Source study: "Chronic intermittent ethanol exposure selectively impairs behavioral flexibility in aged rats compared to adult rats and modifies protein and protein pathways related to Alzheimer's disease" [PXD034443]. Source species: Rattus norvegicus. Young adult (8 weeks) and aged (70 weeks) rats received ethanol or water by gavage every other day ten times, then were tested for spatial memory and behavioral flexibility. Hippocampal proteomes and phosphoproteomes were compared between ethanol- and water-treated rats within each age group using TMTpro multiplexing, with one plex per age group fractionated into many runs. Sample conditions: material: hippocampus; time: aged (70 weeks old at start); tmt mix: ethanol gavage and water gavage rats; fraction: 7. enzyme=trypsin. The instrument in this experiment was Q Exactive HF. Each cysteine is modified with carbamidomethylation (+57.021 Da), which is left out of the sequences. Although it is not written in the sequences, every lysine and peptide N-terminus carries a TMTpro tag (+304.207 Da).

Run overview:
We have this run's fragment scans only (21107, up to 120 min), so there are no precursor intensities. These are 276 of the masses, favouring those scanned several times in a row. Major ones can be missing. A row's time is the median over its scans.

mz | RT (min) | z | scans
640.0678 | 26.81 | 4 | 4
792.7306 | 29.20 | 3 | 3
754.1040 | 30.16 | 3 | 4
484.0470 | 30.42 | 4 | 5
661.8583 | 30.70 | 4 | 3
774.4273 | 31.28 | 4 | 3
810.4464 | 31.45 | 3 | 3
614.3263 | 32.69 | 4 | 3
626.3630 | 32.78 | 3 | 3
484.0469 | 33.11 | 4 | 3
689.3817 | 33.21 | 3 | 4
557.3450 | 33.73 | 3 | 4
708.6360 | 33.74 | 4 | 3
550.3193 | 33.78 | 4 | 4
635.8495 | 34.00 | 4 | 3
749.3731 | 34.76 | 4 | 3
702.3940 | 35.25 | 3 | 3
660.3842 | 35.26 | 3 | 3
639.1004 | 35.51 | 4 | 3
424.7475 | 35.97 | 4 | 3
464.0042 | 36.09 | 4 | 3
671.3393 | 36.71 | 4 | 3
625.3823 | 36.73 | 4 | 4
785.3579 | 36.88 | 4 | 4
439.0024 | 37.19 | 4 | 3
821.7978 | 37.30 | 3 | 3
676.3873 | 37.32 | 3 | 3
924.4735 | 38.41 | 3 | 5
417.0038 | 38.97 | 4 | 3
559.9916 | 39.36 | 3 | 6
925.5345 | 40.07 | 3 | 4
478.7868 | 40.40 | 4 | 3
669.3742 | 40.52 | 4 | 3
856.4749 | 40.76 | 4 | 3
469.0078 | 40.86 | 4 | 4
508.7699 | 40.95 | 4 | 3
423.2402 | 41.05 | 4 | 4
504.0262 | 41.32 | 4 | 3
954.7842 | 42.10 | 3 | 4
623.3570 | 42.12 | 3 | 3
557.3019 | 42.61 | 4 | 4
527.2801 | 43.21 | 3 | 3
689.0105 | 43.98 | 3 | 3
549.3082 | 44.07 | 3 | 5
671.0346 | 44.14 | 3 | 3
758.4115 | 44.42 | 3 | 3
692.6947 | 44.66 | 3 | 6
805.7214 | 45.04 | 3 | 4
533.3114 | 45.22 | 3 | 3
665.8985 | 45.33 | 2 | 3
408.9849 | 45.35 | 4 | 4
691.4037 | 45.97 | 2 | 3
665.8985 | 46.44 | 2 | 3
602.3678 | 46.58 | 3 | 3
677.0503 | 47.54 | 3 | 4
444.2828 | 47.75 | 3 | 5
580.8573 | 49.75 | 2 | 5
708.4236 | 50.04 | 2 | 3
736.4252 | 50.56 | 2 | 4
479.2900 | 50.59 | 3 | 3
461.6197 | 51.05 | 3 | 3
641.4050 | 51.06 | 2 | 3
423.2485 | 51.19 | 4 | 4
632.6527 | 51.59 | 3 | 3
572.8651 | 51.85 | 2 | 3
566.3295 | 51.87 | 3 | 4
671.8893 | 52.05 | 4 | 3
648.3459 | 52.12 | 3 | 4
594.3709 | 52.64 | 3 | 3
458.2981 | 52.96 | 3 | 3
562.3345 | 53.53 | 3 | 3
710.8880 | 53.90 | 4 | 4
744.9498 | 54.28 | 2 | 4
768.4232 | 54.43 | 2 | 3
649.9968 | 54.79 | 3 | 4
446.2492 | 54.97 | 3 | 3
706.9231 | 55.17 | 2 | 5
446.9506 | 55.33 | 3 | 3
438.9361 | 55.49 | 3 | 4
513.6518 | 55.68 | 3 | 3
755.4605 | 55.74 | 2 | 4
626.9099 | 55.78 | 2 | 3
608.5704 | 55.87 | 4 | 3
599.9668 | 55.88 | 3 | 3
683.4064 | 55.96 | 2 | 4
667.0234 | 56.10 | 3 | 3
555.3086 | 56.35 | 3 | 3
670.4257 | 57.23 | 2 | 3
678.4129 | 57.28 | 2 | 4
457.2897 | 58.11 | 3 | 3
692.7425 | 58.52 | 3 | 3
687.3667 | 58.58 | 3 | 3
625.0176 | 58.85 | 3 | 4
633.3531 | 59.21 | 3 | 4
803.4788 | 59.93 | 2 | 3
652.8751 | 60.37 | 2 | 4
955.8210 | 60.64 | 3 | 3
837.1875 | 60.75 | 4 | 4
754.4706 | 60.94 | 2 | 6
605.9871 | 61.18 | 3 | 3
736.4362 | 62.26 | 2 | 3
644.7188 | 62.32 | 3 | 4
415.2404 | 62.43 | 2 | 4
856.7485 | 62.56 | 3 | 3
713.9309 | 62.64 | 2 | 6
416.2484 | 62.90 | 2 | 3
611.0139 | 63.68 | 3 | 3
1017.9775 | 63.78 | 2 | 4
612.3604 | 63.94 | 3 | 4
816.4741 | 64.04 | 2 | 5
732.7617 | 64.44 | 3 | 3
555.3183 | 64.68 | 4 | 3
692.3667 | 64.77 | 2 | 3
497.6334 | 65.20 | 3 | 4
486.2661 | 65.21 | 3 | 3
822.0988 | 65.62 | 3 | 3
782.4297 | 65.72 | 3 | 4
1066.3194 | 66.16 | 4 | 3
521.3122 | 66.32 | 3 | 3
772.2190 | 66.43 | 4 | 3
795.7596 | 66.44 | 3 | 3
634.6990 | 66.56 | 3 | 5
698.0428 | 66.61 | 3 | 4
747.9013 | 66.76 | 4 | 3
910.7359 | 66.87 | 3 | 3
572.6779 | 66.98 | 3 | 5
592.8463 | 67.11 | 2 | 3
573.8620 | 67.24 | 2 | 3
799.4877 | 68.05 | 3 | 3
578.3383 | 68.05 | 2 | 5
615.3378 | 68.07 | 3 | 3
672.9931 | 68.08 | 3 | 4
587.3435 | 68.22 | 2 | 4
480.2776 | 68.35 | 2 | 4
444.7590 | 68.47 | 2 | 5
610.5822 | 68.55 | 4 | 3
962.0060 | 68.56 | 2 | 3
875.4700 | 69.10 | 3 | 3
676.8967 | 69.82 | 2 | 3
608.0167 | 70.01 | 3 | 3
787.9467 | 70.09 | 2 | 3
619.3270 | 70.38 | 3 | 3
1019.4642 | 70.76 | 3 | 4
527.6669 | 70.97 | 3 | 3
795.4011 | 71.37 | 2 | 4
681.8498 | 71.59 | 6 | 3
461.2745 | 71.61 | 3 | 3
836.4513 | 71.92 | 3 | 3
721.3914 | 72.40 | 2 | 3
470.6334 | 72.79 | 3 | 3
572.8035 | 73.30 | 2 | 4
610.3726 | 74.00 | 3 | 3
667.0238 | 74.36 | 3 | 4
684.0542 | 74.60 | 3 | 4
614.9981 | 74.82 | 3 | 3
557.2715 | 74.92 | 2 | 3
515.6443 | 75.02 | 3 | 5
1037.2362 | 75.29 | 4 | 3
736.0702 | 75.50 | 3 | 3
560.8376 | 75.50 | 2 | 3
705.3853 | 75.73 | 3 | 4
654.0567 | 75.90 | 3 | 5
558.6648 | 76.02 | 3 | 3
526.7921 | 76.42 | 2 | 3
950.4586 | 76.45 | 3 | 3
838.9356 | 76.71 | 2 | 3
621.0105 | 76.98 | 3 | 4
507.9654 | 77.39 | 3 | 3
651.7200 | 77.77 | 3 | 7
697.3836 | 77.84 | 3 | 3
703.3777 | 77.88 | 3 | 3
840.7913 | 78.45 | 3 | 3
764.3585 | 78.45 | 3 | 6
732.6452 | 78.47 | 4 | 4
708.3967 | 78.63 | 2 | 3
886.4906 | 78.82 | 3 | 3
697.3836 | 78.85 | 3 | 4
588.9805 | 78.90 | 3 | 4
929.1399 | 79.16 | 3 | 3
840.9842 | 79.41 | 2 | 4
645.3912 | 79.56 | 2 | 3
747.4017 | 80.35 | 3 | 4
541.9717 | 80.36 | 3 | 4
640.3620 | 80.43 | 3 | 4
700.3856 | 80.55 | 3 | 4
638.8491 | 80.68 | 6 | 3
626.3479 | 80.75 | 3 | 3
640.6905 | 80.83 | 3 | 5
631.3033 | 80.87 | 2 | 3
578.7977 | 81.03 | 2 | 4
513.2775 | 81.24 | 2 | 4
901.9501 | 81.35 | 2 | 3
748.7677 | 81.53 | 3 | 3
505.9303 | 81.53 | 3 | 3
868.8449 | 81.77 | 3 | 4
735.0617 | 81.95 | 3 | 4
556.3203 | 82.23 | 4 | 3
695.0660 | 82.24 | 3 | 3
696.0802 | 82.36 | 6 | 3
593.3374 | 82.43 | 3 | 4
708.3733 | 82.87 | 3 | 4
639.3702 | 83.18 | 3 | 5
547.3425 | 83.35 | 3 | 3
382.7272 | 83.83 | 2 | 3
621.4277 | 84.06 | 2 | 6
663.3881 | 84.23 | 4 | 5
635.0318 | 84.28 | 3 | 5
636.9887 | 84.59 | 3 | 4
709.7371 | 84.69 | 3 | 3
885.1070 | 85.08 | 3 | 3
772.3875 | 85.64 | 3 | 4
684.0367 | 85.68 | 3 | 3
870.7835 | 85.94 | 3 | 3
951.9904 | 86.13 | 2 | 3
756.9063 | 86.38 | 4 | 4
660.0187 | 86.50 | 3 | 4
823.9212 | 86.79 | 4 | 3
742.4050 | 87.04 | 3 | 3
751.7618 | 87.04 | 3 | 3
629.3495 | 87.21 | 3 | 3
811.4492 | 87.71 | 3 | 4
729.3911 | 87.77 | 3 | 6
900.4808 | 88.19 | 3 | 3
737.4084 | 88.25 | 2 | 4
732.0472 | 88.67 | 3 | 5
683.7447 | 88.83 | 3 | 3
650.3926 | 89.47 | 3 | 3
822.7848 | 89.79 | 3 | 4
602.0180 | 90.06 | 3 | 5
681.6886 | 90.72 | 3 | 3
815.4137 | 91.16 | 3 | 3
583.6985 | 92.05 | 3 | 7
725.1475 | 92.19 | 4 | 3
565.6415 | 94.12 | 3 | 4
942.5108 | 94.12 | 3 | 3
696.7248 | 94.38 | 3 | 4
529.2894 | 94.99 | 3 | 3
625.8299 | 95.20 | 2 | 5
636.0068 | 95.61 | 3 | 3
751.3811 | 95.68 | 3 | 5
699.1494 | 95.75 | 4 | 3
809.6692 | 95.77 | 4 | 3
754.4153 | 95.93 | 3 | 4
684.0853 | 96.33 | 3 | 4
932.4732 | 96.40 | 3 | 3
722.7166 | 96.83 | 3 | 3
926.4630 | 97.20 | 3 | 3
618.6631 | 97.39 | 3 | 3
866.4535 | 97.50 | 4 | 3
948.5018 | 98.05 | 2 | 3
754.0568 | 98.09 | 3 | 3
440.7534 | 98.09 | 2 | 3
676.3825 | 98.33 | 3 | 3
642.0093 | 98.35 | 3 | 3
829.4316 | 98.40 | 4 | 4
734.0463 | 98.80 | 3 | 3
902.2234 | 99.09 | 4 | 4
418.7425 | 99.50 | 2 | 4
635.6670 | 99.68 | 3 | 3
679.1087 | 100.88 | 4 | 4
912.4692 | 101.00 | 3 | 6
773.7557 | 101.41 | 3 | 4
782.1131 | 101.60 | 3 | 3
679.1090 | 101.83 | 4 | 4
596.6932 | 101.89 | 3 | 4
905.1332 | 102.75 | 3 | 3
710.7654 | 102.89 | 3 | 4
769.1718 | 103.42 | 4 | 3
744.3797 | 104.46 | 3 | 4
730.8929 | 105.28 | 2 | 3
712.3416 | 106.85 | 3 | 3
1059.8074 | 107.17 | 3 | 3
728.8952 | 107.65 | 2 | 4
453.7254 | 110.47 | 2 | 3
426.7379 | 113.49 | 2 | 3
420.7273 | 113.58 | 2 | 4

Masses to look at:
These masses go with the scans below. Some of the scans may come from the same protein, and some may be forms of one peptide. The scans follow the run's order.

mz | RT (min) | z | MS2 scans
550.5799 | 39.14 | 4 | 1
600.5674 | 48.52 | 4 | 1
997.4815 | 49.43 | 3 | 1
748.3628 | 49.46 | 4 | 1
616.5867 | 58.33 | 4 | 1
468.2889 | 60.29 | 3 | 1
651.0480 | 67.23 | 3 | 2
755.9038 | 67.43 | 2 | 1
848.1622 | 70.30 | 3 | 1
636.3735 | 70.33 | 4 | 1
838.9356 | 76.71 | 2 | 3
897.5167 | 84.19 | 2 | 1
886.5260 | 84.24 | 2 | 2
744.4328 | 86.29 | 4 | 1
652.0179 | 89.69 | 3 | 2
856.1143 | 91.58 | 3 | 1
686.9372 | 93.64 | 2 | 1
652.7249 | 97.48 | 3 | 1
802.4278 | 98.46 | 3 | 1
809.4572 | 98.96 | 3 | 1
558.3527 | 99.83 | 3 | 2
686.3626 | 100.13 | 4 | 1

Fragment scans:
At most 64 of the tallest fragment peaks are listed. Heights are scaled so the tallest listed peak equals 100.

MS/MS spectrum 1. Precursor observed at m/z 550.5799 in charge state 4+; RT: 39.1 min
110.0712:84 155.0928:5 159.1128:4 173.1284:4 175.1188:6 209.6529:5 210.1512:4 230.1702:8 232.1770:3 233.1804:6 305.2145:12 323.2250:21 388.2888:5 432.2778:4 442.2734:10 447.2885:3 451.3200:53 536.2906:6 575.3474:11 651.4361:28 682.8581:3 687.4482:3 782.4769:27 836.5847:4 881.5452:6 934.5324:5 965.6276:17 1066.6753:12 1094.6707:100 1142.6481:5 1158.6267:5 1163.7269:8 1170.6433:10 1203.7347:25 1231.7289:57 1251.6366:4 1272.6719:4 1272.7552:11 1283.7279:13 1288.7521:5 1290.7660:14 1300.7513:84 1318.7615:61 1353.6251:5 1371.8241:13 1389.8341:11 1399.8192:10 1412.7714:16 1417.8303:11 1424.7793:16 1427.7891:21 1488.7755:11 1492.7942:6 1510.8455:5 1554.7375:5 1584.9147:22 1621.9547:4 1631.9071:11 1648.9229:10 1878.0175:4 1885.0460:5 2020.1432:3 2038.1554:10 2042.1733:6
Call: KVEEHSVMTVK 99%
Source protein: Cytoplasmic dynein 2 heavy chain 1 (Dync2h1, Q9JJ79)
Identified fragments:
ion	m/z
imm(H)	110.0712
intact tag	305.2145
y1	451.3200
y3	651.4361
y4	782.4769
b2	836.5847
y5	881.5452
b3	965.6276
a4	1066.6753
b4	1094.6707
a5	1203.7347
b5	1231.7289
a6	1290.7660
b6-H2O	1300.7513
b6	1318.7615
a7	1389.8341
b7-H2O	1399.8192
b7	1417.8303
b9-H2O	1631.9071

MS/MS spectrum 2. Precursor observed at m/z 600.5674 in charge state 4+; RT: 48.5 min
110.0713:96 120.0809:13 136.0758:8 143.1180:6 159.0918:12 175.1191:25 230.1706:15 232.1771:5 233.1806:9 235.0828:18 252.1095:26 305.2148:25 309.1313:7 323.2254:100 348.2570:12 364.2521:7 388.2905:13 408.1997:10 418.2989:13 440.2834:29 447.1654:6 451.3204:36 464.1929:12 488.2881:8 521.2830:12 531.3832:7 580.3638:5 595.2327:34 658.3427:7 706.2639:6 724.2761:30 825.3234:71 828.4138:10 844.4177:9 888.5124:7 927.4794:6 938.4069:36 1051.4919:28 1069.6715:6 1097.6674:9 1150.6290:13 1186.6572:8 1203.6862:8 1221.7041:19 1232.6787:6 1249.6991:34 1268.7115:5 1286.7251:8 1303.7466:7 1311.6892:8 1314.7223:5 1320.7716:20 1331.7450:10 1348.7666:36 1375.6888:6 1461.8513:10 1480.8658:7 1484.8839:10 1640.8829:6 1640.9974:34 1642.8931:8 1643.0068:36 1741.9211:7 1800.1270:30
Call: NHGVLHTSVVLLTEMCER 99%
Source protein: AP-1 complex subunit gamma (Ap1g1, A0A8I5Y697)
Identified fragments:
ion	m/z
imm(H)	110.0713
y1	175.1191
intact tag	305.2148
y3-NH3	447.1654
y3	464.1929
y4	595.2327
y5-H2O	706.2639
y5	724.2761
y6	825.3234
y7	938.4069
y8	1051.4919
b8	1150.6290
a9	1221.7041
b9-NH3	1232.6787
b9	1249.6991
a10	1320.7716
b10-NH3	1331.7450
b10	1348.7666
b11	1461.8513

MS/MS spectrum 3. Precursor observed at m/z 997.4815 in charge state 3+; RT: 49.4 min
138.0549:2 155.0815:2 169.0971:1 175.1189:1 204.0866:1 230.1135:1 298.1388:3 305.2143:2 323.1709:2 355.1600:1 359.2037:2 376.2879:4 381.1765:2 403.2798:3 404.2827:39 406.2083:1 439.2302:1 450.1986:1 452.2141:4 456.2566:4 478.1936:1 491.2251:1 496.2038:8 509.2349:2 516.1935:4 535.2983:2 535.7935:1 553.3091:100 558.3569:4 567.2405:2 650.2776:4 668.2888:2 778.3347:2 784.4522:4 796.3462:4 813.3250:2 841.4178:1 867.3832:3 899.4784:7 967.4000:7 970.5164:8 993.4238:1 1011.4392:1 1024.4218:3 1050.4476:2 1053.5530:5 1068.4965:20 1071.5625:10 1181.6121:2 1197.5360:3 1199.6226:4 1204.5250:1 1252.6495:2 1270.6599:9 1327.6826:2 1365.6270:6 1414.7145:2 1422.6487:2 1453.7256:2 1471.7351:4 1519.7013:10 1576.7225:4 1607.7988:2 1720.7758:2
Call: VPGPEDATQAGSGPGPAEPSSEDPPPSR 99%
Source protein: Egl nine homolog 1 (Egln1, P59722)
Identified fragments:
ion	m/z
internal PG	155.0815
internal PA	169.0971
y1	175.1189
internal TQ	230.1135
internal PAE	298.1388
intact tag	305.2143
internal PGPA	323.1709
internal GPAE	355.1600
y3	359.2037
a1	376.2879
internal PGPE	381.1765
b1	404.2827
y4-NH3	439.2302
internal PGPAE	452.2141
y4	456.2566
internal PGPED	496.2038
internal PSSED	516.1935
y5-H2O	535.2983
y5	553.3091
b3	558.3569
internal PGPEDA	567.2405
b5	784.4522
y8-NH3	867.3832
b6	899.4784
b7	970.5164
b8-H2O	1053.5530
y10	1068.4965
b8	1071.5625
b9-H2O	1181.6121
y11	1197.5360
b9	1199.6226
b10-H2O	1252.6495
b10	1270.6599
b11	1327.6826
y13	1365.6270
b12	1414.7145
y14	1422.6487
b13-H2O	1453.7256
b13	1471.7351
y15	1519.7013
y16	1576.7225
b15-H2O	1607.7988
y18	1720.7758

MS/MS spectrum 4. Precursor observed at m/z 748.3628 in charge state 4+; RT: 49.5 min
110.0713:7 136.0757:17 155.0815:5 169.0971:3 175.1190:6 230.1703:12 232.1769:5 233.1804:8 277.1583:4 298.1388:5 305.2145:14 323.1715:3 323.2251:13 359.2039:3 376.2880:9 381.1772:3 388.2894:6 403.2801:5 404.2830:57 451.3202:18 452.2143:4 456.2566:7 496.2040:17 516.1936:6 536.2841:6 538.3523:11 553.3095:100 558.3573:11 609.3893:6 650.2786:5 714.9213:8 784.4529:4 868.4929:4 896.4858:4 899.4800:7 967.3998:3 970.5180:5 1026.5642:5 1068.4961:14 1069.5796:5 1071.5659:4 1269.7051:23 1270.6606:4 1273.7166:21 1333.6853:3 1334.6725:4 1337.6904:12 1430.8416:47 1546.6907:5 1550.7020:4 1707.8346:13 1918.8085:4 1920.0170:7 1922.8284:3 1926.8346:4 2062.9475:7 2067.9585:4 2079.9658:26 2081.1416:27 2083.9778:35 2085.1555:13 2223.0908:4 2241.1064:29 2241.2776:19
Same neutral mass as scan 3, at another charge and at about the same time. The peaks in common include that scan's b7, b8, b10, y1, y3, y4, y5 and y10.
Call: VPGPEDATQAGSGPGPAEPSSEDPPPSR 90%
Source protein: Egl nine homolog 1 (Egln1, P59722)
Identified fragments:
ion	m/z
y1	175.1190
y5++	277.1583
internal PAE	298.1388
intact tag	305.2145
internal PGPA	323.1715
y3	359.2039
a1	376.2880
internal PGPE	381.1772
b1	404.2830
internal PGPAE	452.2143
y4	456.2566
internal PGPED	496.2040
internal PSSED	516.1936
y5-NH3	536.2841
y5	553.3095
b3	558.3573
b5	784.4529
b6	899.4800
b7	970.5180
y10	1068.4961
b8	1071.5659
b10	1270.6606

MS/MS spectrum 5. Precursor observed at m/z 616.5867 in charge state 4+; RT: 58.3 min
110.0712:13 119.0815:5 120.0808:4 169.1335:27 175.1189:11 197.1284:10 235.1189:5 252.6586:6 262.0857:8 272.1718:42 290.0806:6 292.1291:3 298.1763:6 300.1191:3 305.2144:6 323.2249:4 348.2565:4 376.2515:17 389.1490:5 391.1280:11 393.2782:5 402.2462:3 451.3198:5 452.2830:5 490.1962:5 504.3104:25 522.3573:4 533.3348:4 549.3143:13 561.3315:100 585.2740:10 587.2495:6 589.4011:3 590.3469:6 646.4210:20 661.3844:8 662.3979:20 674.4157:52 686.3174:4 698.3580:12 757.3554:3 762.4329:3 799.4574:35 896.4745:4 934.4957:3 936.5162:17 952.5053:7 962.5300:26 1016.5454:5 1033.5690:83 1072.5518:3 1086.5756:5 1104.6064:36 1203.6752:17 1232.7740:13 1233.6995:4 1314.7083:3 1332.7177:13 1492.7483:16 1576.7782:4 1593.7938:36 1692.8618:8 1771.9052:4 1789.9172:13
Call: AQGLPVTCEVAPHHLFLNR 99%
Source protein: Multifunctional protein CAD (Cad, A0A8I5ZMM2)
Identified fragments:
ion	m/z
imm(H)	110.0712
imm(F)	120.0808
internal PV-CO	169.1335
y1	175.1189
internal PV	197.1284
internal PH	235.1189
internal TC	262.0857
internal CE	290.0806
internal PVT	298.1763
intact tag	305.2144
a1	348.2565
b1	376.2515
internal CEV	389.1490
internal TCE	391.1280
y3	402.2462
internal VTCE	490.1962
b2	504.3104
a3	533.3348
y4	549.3143
b3	561.3315
internal PVTCE	587.2495
a4	646.4210
y5	662.3979
b4	674.4157
internal PVTCEV	686.3174
y6	799.4574
y7	936.5162
y8-NH3	1016.5454
y8	1033.5690
y9	1104.6064
y10	1203.6752
y11-H2O	1314.7083
y11	1332.7177
y12	1492.7483
y13-NH3	1576.7782
y13	1593.7938
y14	1692.8618
y15-H2O	1771.9052
y15	1789.9172

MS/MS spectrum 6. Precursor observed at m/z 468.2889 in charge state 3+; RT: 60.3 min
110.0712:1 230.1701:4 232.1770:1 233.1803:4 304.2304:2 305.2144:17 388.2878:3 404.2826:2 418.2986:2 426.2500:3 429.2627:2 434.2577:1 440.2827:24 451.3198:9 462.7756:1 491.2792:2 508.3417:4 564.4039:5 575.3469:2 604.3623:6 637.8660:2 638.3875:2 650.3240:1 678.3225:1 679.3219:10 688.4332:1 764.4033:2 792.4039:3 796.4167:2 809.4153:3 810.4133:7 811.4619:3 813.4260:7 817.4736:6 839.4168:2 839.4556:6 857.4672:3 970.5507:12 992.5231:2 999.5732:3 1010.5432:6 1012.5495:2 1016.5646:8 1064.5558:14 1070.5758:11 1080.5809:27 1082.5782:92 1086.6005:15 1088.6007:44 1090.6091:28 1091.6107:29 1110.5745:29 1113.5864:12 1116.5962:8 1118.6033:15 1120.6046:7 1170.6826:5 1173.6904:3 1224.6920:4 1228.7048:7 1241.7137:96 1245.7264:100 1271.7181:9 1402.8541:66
Call: VGNIEIK with a sodium ion in place of a proton (+21.982 Da) (unlocalised) 40% or something else 60%
Source protein: Actin-related protein 2 (Actr2, Q5M7U6), if the peptide is right
Identified fragments:
ion	m/z
intact tag	305.2144
b1	404.2826
y1	451.3198
y5-H2O++	462.7756
y2	564.4039
b3	575.3469
b4	688.4332
a5	811.4619
b5	839.4556
y6	999.5732
precursor	1402.8541

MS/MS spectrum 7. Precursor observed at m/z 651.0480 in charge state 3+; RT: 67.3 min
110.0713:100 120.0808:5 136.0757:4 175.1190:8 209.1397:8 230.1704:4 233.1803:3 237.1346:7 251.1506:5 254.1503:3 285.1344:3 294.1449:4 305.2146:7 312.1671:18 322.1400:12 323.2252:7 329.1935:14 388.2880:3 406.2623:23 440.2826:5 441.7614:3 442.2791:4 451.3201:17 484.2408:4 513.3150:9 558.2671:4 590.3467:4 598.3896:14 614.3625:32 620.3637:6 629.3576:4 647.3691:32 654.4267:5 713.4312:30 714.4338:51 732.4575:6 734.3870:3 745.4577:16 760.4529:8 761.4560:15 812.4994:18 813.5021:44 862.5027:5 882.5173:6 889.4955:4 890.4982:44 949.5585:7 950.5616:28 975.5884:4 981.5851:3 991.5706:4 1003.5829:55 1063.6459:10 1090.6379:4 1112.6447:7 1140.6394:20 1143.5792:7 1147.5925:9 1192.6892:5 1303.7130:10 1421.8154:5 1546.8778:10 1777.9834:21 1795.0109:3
Call: TPSGLELHVVTALPGR 99%
Source protein: Glutathione reductase (Gsr, A0A8I6A0A3)
Identified fragments:
ion	m/z
imm(H)	110.0713
y1	175.1190
intact tag	305.2146
y3-NH3	312.1671
y3	329.1935
b1	406.2623
y4	442.2791
internal PSGLE	484.2408
y5	513.3150
b3	590.3467
y6	614.3625
b4-H2O	629.3576
b4	647.3691
y7	713.4312
a5	732.4575
b5	760.4529
y8	812.4994
b6	889.4955
y9	949.5585

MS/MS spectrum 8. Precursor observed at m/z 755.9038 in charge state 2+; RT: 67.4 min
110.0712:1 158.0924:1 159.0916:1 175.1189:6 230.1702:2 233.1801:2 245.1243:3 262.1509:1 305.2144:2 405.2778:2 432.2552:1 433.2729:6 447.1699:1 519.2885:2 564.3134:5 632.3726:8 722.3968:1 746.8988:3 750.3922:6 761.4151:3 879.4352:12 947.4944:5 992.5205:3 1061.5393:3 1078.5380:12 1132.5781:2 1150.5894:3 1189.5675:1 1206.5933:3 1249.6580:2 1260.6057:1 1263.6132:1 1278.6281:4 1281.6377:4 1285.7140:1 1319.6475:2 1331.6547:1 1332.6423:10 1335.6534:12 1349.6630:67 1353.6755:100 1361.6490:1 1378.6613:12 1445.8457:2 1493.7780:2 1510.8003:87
Call: QMWELSAVSR 99%
Source protein: Annexin A6 (Anxa6, P48037)
Identified fragments:
ion	m/z
y1-NH3	158.0924
imm(W)	159.0916
y1	175.1189
y2-NH3	245.1243
y2	262.1509
intact tag	305.2144
a1	405.2778
y4	432.2552
b1	433.2729
internal MWE	447.1699
y5	519.2885
b2	564.3134
y6	632.3726
a3	722.3968
precursor-H2O++	746.8988
b3	750.3922
y7	761.4151
b4	879.4352
y8	947.4944
b5	992.5205
b6-H2O	1061.5393
y9	1078.5380
b7-H2O	1132.5781
b7	1150.5894
b8	1249.6580
precursor	1510.8003

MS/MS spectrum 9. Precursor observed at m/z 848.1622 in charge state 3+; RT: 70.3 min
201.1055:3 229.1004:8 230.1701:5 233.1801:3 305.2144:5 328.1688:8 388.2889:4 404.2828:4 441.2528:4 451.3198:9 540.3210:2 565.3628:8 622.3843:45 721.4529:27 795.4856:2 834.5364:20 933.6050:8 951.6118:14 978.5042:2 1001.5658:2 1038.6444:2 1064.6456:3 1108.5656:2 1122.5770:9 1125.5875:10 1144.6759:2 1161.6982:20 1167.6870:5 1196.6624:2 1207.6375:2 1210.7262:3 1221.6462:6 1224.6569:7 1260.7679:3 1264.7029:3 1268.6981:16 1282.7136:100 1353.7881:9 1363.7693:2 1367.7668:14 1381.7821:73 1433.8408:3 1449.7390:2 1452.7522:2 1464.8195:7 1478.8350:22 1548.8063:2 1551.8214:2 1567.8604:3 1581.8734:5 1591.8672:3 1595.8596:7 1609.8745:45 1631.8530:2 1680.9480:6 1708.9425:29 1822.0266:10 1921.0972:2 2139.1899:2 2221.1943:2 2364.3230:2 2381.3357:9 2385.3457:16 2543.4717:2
Call: VKDSEDVPMVLVGNK 99%
Source protein: GTPase KRas (Kras, P08644)
Identified fragments:
ion	m/z
internal PM-CO	201.1055
internal PM	229.1004
intact tag	305.2144
internal VPM	328.1688
b1	404.2828
internal PMVL	441.2528
y1	451.3198
internal PMVLV	540.3210
y2	565.3628
y3	622.3843
y4	721.4529
y5	834.5364
y6	933.6050
b3	951.6118
b4	1038.6444
y7	1064.6456
y8-NH3	1144.6759
y8	1161.6982
b5	1167.6870
y9	1260.7679
b6-H2O	1264.7029
b6	1282.7136
a7	1353.7881
b7-H2O	1363.7693
b7	1381.7821
b8	1478.8350
a9	1581.8734
y12	1591.8672
b9	1609.8745
a10	1680.9480
b10	1708.9425
b11	1822.0266
b12	1921.0972
y14	2139.1899

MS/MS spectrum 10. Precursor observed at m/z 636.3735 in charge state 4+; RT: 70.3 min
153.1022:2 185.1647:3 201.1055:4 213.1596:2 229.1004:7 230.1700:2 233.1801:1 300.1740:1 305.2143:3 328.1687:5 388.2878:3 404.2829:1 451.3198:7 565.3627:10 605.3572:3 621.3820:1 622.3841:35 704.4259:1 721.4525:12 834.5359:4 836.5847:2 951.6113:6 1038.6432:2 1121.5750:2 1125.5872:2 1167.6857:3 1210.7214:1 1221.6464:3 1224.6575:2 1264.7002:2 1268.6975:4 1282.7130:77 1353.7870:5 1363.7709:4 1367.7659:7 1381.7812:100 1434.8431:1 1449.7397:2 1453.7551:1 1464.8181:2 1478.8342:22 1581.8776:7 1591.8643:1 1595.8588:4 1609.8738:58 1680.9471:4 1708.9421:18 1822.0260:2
Same neutral mass as scan 9, in a different charge state and at about the same time. Recurring here: scan 9's b10, b11, y1, y2, y3, y4, y5 and y12.
Call: VKDSEDVPMVLVGNK 99%
Source protein: GTPase KRas (Kras, P08644)
Identified fragments:
ion	m/z
internal VL-CO	185.1647
internal PM-CO	201.1055
internal VL	213.1596
internal PM	229.1004
intact tag	305.2143
internal VPM	328.1687
b1	404.2829
y1	451.3198
y2	565.3627
y3-NH3	605.3572
y3	622.3841
y4-NH3	704.4259
y4	721.4525
y5	834.5359
b2	836.5847
b3	951.6113
b4	1038.6432
b5	1167.6857
b6-H2O	1264.7002
b6	1282.7130
a7	1353.7870
b7-H2O	1363.7709
b7	1381.7812
b8	1478.8342
a9	1581.8776
y12	1591.8643
b9	1609.8738
a10	1680.9471
b10	1708.9421
b11	1822.0260

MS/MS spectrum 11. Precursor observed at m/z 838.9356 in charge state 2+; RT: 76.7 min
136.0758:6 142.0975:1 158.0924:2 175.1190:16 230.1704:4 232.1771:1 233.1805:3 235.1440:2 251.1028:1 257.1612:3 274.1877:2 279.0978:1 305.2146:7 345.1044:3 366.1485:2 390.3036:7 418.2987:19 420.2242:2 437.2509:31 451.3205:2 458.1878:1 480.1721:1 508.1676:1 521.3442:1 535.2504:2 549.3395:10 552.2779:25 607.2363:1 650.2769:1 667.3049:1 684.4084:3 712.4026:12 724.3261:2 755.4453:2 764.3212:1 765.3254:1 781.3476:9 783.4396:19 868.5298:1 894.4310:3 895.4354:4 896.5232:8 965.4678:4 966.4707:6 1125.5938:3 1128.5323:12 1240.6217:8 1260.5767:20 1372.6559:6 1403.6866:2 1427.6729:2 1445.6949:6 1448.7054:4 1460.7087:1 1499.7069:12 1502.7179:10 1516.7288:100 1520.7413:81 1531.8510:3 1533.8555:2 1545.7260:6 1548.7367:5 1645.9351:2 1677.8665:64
Call: LMYAIGGDDYVR 99%
Source protein: Prenylcysteine oxidase 1 (Pcyox1, Q99ML5)
Identified fragments:
ion	m/z
imm(Y)	136.0758
y1-NH3	158.0924
y1	175.1190
y2-NH3	257.1612
y2	274.1877
intact tag	305.2146
internal GGDD	345.1044
internal MYA	366.1485
a1	390.3036
b1	418.2987
y3-NH3	420.2242
y3	437.2509
a2	521.3442
y4-NH3	535.2504
b2	549.3395
y4	552.2779
y5-NH3	650.2769
y5	667.3049
a3	684.4084
b3	712.4026
y6	724.3261
a4	755.4453
y7-NH3	764.3212
y7	781.3476
b4	783.4396
a5	868.5298
y8	894.4310
b5	896.5232
y9	965.4678
b8	1125.5938
y10	1128.5323
b9	1240.6217
b10	1403.6866

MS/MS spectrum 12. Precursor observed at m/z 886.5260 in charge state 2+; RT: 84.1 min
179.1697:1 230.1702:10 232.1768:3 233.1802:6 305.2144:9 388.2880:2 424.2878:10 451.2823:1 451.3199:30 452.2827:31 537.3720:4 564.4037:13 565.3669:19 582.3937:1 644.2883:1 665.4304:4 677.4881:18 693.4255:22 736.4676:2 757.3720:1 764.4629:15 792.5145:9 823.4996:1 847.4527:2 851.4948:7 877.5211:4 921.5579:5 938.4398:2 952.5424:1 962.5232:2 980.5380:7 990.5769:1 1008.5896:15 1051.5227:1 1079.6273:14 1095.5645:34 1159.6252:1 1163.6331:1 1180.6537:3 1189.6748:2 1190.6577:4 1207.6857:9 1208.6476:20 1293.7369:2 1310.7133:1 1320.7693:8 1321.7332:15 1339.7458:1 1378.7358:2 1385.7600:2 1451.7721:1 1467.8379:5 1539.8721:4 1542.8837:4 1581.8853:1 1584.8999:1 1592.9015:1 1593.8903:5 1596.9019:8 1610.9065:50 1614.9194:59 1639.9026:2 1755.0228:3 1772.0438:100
Call: FIQASEDLLK 99%
Source protein: Nucleoside diphosphate kinase A (Nme1, Q05982)
Identified fragments:
ion	m/z
intact tag	305.2144
a1	424.2878
y1	451.3199
b1	452.2827
a2	537.3720
y2	564.4037
b2	565.3669
a3	665.4304
y3	677.4881
b3	693.4255
a4	736.4676
b4	764.4629
y4	792.5145
a5	823.4996
b5	851.4948
precursor-H2O++	877.5211
y5	921.5579
a6	952.5424
b6-H2O	962.5232
b6	980.5380
y6-H2O	990.5769
y6	1008.5896
y7	1079.6273
b7	1095.5645
a8	1180.6537
y8-H2O	1189.6748
y8	1207.6857
b8	1208.6476
a9	1293.7369
y9	1320.7693
b9	1321.7332
precursor	1772.0438

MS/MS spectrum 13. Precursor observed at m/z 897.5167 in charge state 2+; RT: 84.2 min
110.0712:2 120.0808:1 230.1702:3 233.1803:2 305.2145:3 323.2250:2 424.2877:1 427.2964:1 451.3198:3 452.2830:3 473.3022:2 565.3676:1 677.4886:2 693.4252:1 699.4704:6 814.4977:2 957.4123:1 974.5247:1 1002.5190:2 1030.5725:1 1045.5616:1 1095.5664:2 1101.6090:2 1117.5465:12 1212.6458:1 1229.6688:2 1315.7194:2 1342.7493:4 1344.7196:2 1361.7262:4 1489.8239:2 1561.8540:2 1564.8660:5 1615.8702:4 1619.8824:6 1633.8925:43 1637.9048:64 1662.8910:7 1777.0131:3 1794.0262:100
Call: FIQASEDLLK plus a sodium ion in place of a proton (+21.982 Da), site not determined 40% or something else 60%
Source protein: Nucleoside diphosphate kinase A (Nme1, Q05982), if the peptide is right
Identified fragments:
ion	m/z
imm(F)	120.0808
intact tag	305.2145
a1	424.2877
y1	451.3198
b1	452.2830
b2	565.3676
y3	677.4886
b3	693.4252
a6	974.5247
b6	1002.5190
y6	1030.5725
y7	1101.6090
b7	1117.5465
y8-NH3	1212.6458
y8	1229.6688
y9	1342.7493
precursor	1794.0262

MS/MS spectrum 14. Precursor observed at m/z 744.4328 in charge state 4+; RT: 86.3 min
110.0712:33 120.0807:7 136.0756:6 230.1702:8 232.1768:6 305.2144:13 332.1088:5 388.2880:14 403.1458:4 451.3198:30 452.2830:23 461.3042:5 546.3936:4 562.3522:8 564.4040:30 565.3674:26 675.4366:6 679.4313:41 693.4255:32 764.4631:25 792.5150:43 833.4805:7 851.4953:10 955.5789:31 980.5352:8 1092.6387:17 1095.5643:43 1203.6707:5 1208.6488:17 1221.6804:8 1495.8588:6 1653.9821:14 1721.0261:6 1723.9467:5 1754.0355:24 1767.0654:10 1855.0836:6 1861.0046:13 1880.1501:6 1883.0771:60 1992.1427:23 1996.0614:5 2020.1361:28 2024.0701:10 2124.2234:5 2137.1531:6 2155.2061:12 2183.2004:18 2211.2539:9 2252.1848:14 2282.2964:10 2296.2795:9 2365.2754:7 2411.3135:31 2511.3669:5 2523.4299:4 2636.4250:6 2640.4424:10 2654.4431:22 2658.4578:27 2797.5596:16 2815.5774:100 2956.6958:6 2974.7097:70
Against scan 12, this peptide measures about 1202.66 Da heavier. The peaks in common include scan 12's b3, b4, b5, b6, b7, b8, y1 and y2. Shifted by that mass: that scan's y3 to 1880.1501 (y10 here), y5 to 2124.2234 (y12 here), y6 to 2211.2539 (y13 here), y7 to 2282.2964 (y14 here), y9 to 2523.4299 (y16 here).
Call: FIQASEDLLKEHYIDLK 99%
Source protein: Nucleoside diphosphate kinase A (Nme1, Q05982)
Identified fragments:
ion	m/z
imm(H)	110.0712
imm(F)	120.0807
imm(Y)	136.0756
intact tag	305.2144
internal SED	332.1088
internal ASED	403.1458
y1	451.3198
b1	452.2830
y2-H2O	546.3936
internal KE	562.3522
y2	564.4040
b2	565.3674
internal LKE	675.4366
y3	679.4313
b3	693.4255
b4	764.4631
y4	792.5150
b5-H2O	833.4805
b5	851.4953
y5	955.5789
b6	980.5352
y6	1092.6387
b7	1095.5643
y7-H2O	1203.6707
b8	1208.6488
y7	1221.6804
y8	1653.9821
b10	1754.0355
y9	1767.0654
a11	1855.0836
y10	1880.1501
b11	1883.0771
a12	1992.1427
b12	2020.1361
y12	2124.2234
a13	2155.2061
b13	2183.2004
y13	2211.2539
y14	2282.2964
b14	2296.2795
b15	2411.3135
y16	2523.4299
precursor	2974.7097

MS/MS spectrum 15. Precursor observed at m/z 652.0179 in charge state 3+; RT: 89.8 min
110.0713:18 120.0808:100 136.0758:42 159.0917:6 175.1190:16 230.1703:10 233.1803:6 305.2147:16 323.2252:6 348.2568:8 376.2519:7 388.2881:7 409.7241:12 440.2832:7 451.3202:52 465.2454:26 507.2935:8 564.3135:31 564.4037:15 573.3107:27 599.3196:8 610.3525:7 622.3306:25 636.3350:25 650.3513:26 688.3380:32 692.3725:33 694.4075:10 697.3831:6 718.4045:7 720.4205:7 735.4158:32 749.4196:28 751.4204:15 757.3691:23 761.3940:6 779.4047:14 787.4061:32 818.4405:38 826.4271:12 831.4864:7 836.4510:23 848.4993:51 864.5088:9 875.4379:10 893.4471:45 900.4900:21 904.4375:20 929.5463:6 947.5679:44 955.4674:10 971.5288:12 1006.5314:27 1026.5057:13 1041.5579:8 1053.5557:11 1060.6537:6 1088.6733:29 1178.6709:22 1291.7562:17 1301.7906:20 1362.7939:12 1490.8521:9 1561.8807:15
Call: AMELSFALVN[+0.9840]GNNIR 99%
Source protein: AP-1 complex subunit gamma (Ap1g1, A0A8I5Y697)
Identified fragments:
ion	m/z
imm(F)	120.0808
y1	175.1190
intact tag	305.2147
a1	348.2568
b1	376.2519
b2	507.2935
y5	573.3107
b3	636.3350
y6	688.3380
b4	749.4196
y7	787.4061
b5-H2O	818.4405
b5	836.4510
y8	900.4900
y9	971.5288

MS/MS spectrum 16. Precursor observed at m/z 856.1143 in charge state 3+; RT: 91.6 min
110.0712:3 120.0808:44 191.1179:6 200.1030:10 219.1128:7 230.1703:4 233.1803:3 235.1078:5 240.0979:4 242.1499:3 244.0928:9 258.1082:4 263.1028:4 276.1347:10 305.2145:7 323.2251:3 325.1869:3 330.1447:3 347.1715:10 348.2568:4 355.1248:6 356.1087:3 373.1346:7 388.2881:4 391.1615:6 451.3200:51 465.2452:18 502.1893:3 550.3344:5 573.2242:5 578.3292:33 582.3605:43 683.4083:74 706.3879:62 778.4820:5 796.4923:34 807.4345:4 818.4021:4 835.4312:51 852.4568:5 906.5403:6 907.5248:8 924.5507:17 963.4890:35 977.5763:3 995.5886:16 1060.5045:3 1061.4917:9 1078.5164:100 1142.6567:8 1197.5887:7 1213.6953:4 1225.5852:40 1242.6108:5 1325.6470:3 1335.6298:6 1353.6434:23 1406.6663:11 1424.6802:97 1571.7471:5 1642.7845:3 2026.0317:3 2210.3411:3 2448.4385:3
Call: CIQEQDFQAFAQLTMK 99%
Source protein: Diphosphomevalonate decarboxylase (Mvd, Q62967)
Identified fragments:
ion	m/z
imm(F)	120.0808
internal AF-CO	191.1179
internal QA	200.1030
internal AF	219.1128
internal DF-CO	235.1078
internal QE-H2O	240.0979
internal IQ	242.1499
internal QD	244.0928
internal QE	258.1082
internal DF	263.1028
internal FQ	276.1347
intact tag	305.2145
internal FQA	347.1715
internal EQD-H2O	355.1248
internal EQD	373.1346
internal QDF	391.1615
y1	451.3200
b1	465.2452
a2	550.3344
b2	578.3292
y2	582.3605
y3	683.4083
b3	706.3879
y4-H2O	778.4820
y4	796.4923
a4	807.4345
b4-NH3	818.4021
b4	835.4312
y5-H2O	906.5403
y5-NH3	907.5248
y5	924.5507
b5	963.4890
y6-H2O	977.5763
y6	995.5886
b6-H2O	1060.5045
b6-NH3	1061.4917
b6	1078.5164
y7	1142.6567
a7	1197.5887
y8	1213.6953
b7	1225.5852
a8	1325.6470
b8-H2O	1335.6298
b8	1353.6434
b9-H2O	1406.6663
b9	1424.6802
b10	1571.7471
b11	1642.7845

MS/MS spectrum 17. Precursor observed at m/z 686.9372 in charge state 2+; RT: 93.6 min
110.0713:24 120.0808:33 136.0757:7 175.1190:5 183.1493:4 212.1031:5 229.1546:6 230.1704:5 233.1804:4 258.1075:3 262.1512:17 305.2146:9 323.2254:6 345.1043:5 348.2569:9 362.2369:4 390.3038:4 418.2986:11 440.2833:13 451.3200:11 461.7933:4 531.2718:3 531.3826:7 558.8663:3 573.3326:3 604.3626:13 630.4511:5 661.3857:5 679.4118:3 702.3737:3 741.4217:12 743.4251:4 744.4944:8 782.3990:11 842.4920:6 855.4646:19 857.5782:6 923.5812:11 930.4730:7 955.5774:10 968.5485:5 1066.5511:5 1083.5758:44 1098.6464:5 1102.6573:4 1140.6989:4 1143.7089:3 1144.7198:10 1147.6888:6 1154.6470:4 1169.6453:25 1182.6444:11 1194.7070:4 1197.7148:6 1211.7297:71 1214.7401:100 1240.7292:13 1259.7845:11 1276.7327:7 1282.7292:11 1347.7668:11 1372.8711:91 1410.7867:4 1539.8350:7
Call: LIVNLMRPL 80% or something else 20%
Source protein: Annexin A6 (Anxa6, P48037), if the peptide is right
Identified fragments:
ion	m/z
y2	229.1546
intact tag	305.2146
a1	390.3038
b1	418.2986
b2	531.3826
b3	630.4511
y6	743.4251
b4	744.4944
y7	842.4920
b5	857.5782
y8	955.5774
b7	1144.7198
precursor	1372.8711

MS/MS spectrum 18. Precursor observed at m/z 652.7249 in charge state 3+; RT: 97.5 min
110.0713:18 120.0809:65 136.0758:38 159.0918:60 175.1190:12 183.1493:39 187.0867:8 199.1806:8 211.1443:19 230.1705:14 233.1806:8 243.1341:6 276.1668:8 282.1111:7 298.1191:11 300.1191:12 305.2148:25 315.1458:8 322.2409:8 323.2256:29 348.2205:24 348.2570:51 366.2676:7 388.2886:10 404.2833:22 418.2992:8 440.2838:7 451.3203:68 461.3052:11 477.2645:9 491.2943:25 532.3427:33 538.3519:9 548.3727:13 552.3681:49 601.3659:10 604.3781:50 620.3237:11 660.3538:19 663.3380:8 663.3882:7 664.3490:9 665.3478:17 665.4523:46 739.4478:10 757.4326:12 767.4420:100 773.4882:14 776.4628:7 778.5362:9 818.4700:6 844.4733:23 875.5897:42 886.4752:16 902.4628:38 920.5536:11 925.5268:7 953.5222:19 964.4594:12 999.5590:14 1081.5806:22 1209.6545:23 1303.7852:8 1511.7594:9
Call: WLYWQPILTK 99%
Source protein: Tyrosine-protein phosphatase non-receptor type 2 (Ptpn2, P35233)
Identified fragments:
ion	m/z
imm(Y)	136.0758
imm(W)	159.0918
internal PI-CO	183.1493
internal PI	211.1443
intact tag	305.2148
internal WQ	315.1458
y1	451.3203
b1	491.2943
y2	552.3681
b2	604.3781
y3	665.4523
a3	739.4478
b3	767.4420
y4	778.5362
y5	875.5897
a4	925.5268
b4	953.5222
b5	1081.5806

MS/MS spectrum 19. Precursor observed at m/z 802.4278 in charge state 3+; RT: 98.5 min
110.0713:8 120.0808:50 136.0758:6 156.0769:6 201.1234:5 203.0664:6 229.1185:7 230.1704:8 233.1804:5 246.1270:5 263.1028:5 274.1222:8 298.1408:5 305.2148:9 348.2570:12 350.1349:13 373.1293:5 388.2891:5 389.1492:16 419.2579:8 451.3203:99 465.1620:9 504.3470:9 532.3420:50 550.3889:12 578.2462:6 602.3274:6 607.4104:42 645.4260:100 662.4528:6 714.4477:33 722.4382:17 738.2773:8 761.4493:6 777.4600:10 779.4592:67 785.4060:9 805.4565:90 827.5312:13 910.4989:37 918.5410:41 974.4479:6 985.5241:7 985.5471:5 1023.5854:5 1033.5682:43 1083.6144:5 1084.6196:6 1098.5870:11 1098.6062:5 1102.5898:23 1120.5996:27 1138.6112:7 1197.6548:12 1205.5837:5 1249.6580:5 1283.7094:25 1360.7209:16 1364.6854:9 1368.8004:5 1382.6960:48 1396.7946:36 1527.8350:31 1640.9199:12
Call: GGILCLDSFDIMGDGVK 99%
Source protein: Bardet-Biedl syndrome 7 protein homolog (Bbs7, Q66H90)
Identified fragments:
ion	m/z
imm(F)	120.0808
internal LD-CO	201.1234
internal DS	203.0664
internal LD	229.1185
internal LC-CO	246.1270
internal FD	263.1028
internal LC	274.1222
intact tag	305.2148
internal DSF	350.1349
internal CLD	389.1492
b2	419.2579
y1	451.3203
internal DSFD	465.1620
a3	504.3470
b3	532.3420
y2	550.3889
y3	607.4104
b4	645.4260
y4	722.4382
y5-H2O	761.4493
a5	777.4600
y5	779.4592
b5	805.4565
y6	910.4989
b6	918.5410
y7	1023.5854
b7	1033.5682
b8-H2O	1102.5898
b8	1120.5996
y8	1138.6112
b9-H2O	1249.6580
b10-H2O	1364.6854
b10	1382.6960

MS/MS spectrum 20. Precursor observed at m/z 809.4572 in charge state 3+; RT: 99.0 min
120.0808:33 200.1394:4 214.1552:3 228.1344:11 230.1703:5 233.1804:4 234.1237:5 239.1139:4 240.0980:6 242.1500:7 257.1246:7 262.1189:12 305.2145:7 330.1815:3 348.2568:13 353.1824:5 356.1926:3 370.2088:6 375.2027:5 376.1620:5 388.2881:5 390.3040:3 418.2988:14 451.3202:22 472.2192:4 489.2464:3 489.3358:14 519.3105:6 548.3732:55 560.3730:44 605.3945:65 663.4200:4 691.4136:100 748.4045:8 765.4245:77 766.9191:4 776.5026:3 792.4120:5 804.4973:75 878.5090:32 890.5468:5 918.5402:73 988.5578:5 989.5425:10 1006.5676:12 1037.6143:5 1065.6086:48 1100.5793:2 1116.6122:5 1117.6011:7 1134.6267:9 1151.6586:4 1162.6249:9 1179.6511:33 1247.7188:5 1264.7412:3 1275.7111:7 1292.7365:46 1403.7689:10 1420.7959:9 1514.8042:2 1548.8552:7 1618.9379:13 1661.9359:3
Call: LAAMLNFNLQQLCGPK 99%
Source protein: Ubiquitin conjugation factor E4 (Ube4b, A0A8I6GAW9)
Identified fragments:
ion	m/z
imm(F)	120.0808
internal LN-CO	200.1394
internal LQ-CO	214.1552
internal LN	228.1344
internal NF-CO	234.1237
internal LQ	242.1500
internal QQ	257.1246
internal NF	262.1189
intact tag	305.2145
internal NLQ	356.1926
internal LQQ	370.2088
internal LNF	375.2027
internal NFN	376.1620
a1	390.3040
b1	418.2988
y1	451.3202
internal LNFN	489.2464
b2	489.3358
y2	548.3732
b3	560.3730
y3	605.3945
a4	663.4200
b4	691.4136
y4-NH3	748.4045
y4	765.4245
a5	776.5026
b5	804.4973
y5	878.5090
a6	890.5468
b6	918.5402
y6-NH3	989.5425
y6	1006.5676
a7	1037.6143
b7	1065.6086
y7-NH3	1117.6011
y7	1134.6267
a8	1151.6586
b8-NH3	1162.6249
b8	1179.6511
y8	1247.7188
a9	1264.7412
b9-NH3	1275.7111
b9	1292.7365
b10-NH3	1403.7689
b10	1420.7959
b11	1548.8552
b12	1661.9359

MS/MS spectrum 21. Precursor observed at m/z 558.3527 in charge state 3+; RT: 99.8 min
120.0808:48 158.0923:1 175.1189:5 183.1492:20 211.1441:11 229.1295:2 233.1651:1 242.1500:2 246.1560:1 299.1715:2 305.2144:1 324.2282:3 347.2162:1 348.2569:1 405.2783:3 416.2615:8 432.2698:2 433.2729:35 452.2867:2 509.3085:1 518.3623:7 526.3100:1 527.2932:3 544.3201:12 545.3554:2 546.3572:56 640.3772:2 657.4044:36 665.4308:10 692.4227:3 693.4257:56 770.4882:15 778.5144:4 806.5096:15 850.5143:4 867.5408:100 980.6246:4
Call: QIFIPILQGLAR 99%
Source protein: Ubiquitin conjugation factor E4 (Ube4b, A0A8I6GAW9)
Identified fragments:
ion	m/z
imm(F)	120.0808
y1-NH3	158.0923
y1	175.1189
internal IP-CO	183.1492
internal IP	211.1441
y2-NH3	229.1295
internal LQ	242.1500
y2	246.1560
internal LQG	299.1715
intact tag	305.2144
internal IPI	324.2282
a1	405.2783
y4	416.2615
b1	433.2729
internal PILQ	452.2867
internal PILQG	509.3085
a2	518.3623
y5-NH3	527.2932
y5	544.3201
b2	546.3572
y6-NH3	640.3772
y6	657.4044
a3	665.4308
b3	693.4257
y7	770.4882
a4	778.5144
b4	806.5096
y8-NH3	850.5143
y8	867.5408
y9	980.6246

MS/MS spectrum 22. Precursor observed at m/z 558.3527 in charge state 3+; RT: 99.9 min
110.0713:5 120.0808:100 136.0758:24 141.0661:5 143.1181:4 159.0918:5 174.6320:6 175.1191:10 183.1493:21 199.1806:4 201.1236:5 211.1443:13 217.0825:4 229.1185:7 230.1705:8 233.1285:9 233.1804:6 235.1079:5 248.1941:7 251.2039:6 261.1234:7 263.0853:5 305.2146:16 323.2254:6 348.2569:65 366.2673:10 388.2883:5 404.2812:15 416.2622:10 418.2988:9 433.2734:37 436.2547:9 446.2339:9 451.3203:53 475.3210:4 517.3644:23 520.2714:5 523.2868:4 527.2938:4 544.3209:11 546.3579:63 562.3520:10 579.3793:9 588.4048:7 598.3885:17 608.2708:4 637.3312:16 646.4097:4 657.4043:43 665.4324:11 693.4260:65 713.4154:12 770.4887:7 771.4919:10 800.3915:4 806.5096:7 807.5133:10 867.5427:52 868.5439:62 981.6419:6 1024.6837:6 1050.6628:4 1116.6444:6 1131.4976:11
Same precursor as scan 21 and at about the same time. The peaks in common include scan 21's b3, b4, y1, y4, y5, y6, y7 and y8.
Call: QIFIPILQGLAR 99%
Source protein: Ubiquitin conjugation factor E4 (Ube4b, A0A8I6GAW9)
Identified fragments:
ion	m/z
imm(F)	120.0808
y1	175.1191
internal IP-CO	183.1493
internal IP	211.1443
intact tag	305.2146
y4	416.2622
b1	433.2734
y5-NH3	527.2938
y5	544.3209
b2	546.3579
y6	657.4043
a3	665.4324
b3	693.4260
y7	770.4887
b4	806.5096
y8	867.5427

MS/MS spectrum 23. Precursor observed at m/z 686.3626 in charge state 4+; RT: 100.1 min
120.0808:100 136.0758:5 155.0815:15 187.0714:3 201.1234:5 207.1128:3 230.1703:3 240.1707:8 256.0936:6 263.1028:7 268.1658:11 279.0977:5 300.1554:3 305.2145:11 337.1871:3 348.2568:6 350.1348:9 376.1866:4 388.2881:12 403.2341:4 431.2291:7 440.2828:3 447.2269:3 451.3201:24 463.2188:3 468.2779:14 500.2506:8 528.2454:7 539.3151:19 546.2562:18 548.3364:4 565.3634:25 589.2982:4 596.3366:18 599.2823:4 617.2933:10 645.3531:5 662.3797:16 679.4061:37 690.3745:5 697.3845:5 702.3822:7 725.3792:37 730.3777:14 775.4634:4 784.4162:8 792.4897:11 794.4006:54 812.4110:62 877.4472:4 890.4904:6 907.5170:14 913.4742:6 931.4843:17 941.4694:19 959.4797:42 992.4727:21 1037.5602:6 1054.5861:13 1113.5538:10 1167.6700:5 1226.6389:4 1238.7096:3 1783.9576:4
Call: YAGESFPGIYDALFDINNK 99%
Source protein: Glutamate carboxypeptidase 2 (Folh1, P70627)
Identified fragments:
ion	m/z
imm(F)	120.0808
imm(Y)	136.0758
internal PG	155.0815
internal GE	187.0714
internal FD	263.1028
internal PGI	268.1658
internal YD	279.0977
internal DAL	300.1554
intact tag	305.2145
internal YDA	350.1348
internal LFD	376.1866
internal PGIY	431.2291
a1	440.2828
internal DALF	447.2269
y1	451.3201
internal IYDA	463.2188
b1	468.2779
b2	539.3151
internal PGIYD	546.2562
y2-NH3	548.3364
y2	565.3634
b3	596.3366
internal PGIYDA	617.2933
y3-NH3	662.3797
y3	679.4061
a4	697.3845
b4	725.3792
y4-NH3	775.4634
a5	784.4162
y4	792.4897
b5-H2O	794.4006
b5	812.4110
y5-NH3	890.4904
y5	907.5170
a6	931.4843
b6-H2O	941.4694
b6	959.4797
y6-NH3	1037.5602
y6	1054.5861
b8	1113.5538
y7	1167.6700
b9	1226.6389
y8	1238.7096
y13	1783.9576

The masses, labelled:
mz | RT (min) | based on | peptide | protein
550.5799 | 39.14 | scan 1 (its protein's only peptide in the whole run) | KVEEHSVMTVK | Dync2h1 (rests on one peptide)
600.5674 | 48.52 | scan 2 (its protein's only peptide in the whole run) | NHGVLHTSVVLLTEMCER | Ap1g1 (rests on one peptide)
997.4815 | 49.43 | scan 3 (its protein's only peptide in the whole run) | VPGPEDATQAGSGPGPAEPSSEDPPPSR | Egln1 (rests on one peptide)
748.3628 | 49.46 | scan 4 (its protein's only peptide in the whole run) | VPGPEDATQAGSGPGPAEPSSEDPPPSR | Egln1 (rests on one peptide)
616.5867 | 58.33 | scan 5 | AQGLPVTCEVAPHHLFLNR | Cad
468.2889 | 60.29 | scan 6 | VGNIEIK with a sodium ion in place of a proton (+21.982 Da) (unlocalised) (only a guess) | Actr2, if the peptide is right
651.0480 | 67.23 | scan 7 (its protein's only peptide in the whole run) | TPSGLELHVVTALPGR | Gsr (rests on one peptide)
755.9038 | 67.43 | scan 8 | QMWELSAVSR | Anxa6
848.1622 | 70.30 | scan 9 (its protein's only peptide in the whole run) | VKDSEDVPMVLVGNK | Kras (rests on one peptide)
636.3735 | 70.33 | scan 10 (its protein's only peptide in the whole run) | VKDSEDVPMVLVGNK | Kras (rests on one peptide)
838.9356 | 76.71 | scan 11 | LMYAIGGDDYVR | Pcyox1
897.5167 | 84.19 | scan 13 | FIQASEDLLK, carrying a sodium ion in place of a proton (+21.982 Da) at an undetermined site (only a guess) | Nme1, if the peptide is right
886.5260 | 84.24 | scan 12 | FIQASEDLLK | Nme1
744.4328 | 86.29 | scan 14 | FIQASEDLLKEHYIDLK | Nme1
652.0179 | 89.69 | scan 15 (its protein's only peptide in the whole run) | AMELSFALVN[+0.9840]GNNIR | Ap1g1 (rests on one peptide)
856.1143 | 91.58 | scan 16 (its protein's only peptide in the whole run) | CIQEQDFQAFAQLTMK | Mvd (rests on one peptide)
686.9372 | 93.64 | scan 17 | LIVNLMRPL (uncertain) | Anxa6, if the peptide is right
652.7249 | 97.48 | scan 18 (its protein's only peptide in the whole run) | WLYWQPILTK | Ptpn2 (rests on one peptide)
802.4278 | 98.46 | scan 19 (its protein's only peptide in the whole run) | GGILCLDSFDIMGDGVK | Bbs7 (rests on one peptide)
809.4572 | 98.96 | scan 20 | LAAMLNFNLQQLCGPK | Ube4b
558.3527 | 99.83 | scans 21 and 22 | QIFIPILQGLAR | Ube4b
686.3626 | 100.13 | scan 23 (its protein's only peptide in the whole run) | YAGESFPGIYDALFDINNK | Folh1 (rests on one peptide)

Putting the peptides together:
- Scans 2 and 15: 2 peptides of AP-1 complex subunit gamma (Ap1g1, A0A8I5Y697). These scans cover residues 215-232 and 393-407 of its 850 residues.
- Scans 12 and 14: 2 peptides of Nucleoside diphosphate kinase A (Nme1, Q05982). These scans cover residues 40-56 of its 152 residues. Scan 13 may belong here too.
- Scans 20, 21 and 22: 2 peptides of Ubiquitin conjugation factor E4 (Ube4b, A0A8I6GAW9). These scans cover residues 604-615 and 1203-1218 of its 1388 residues.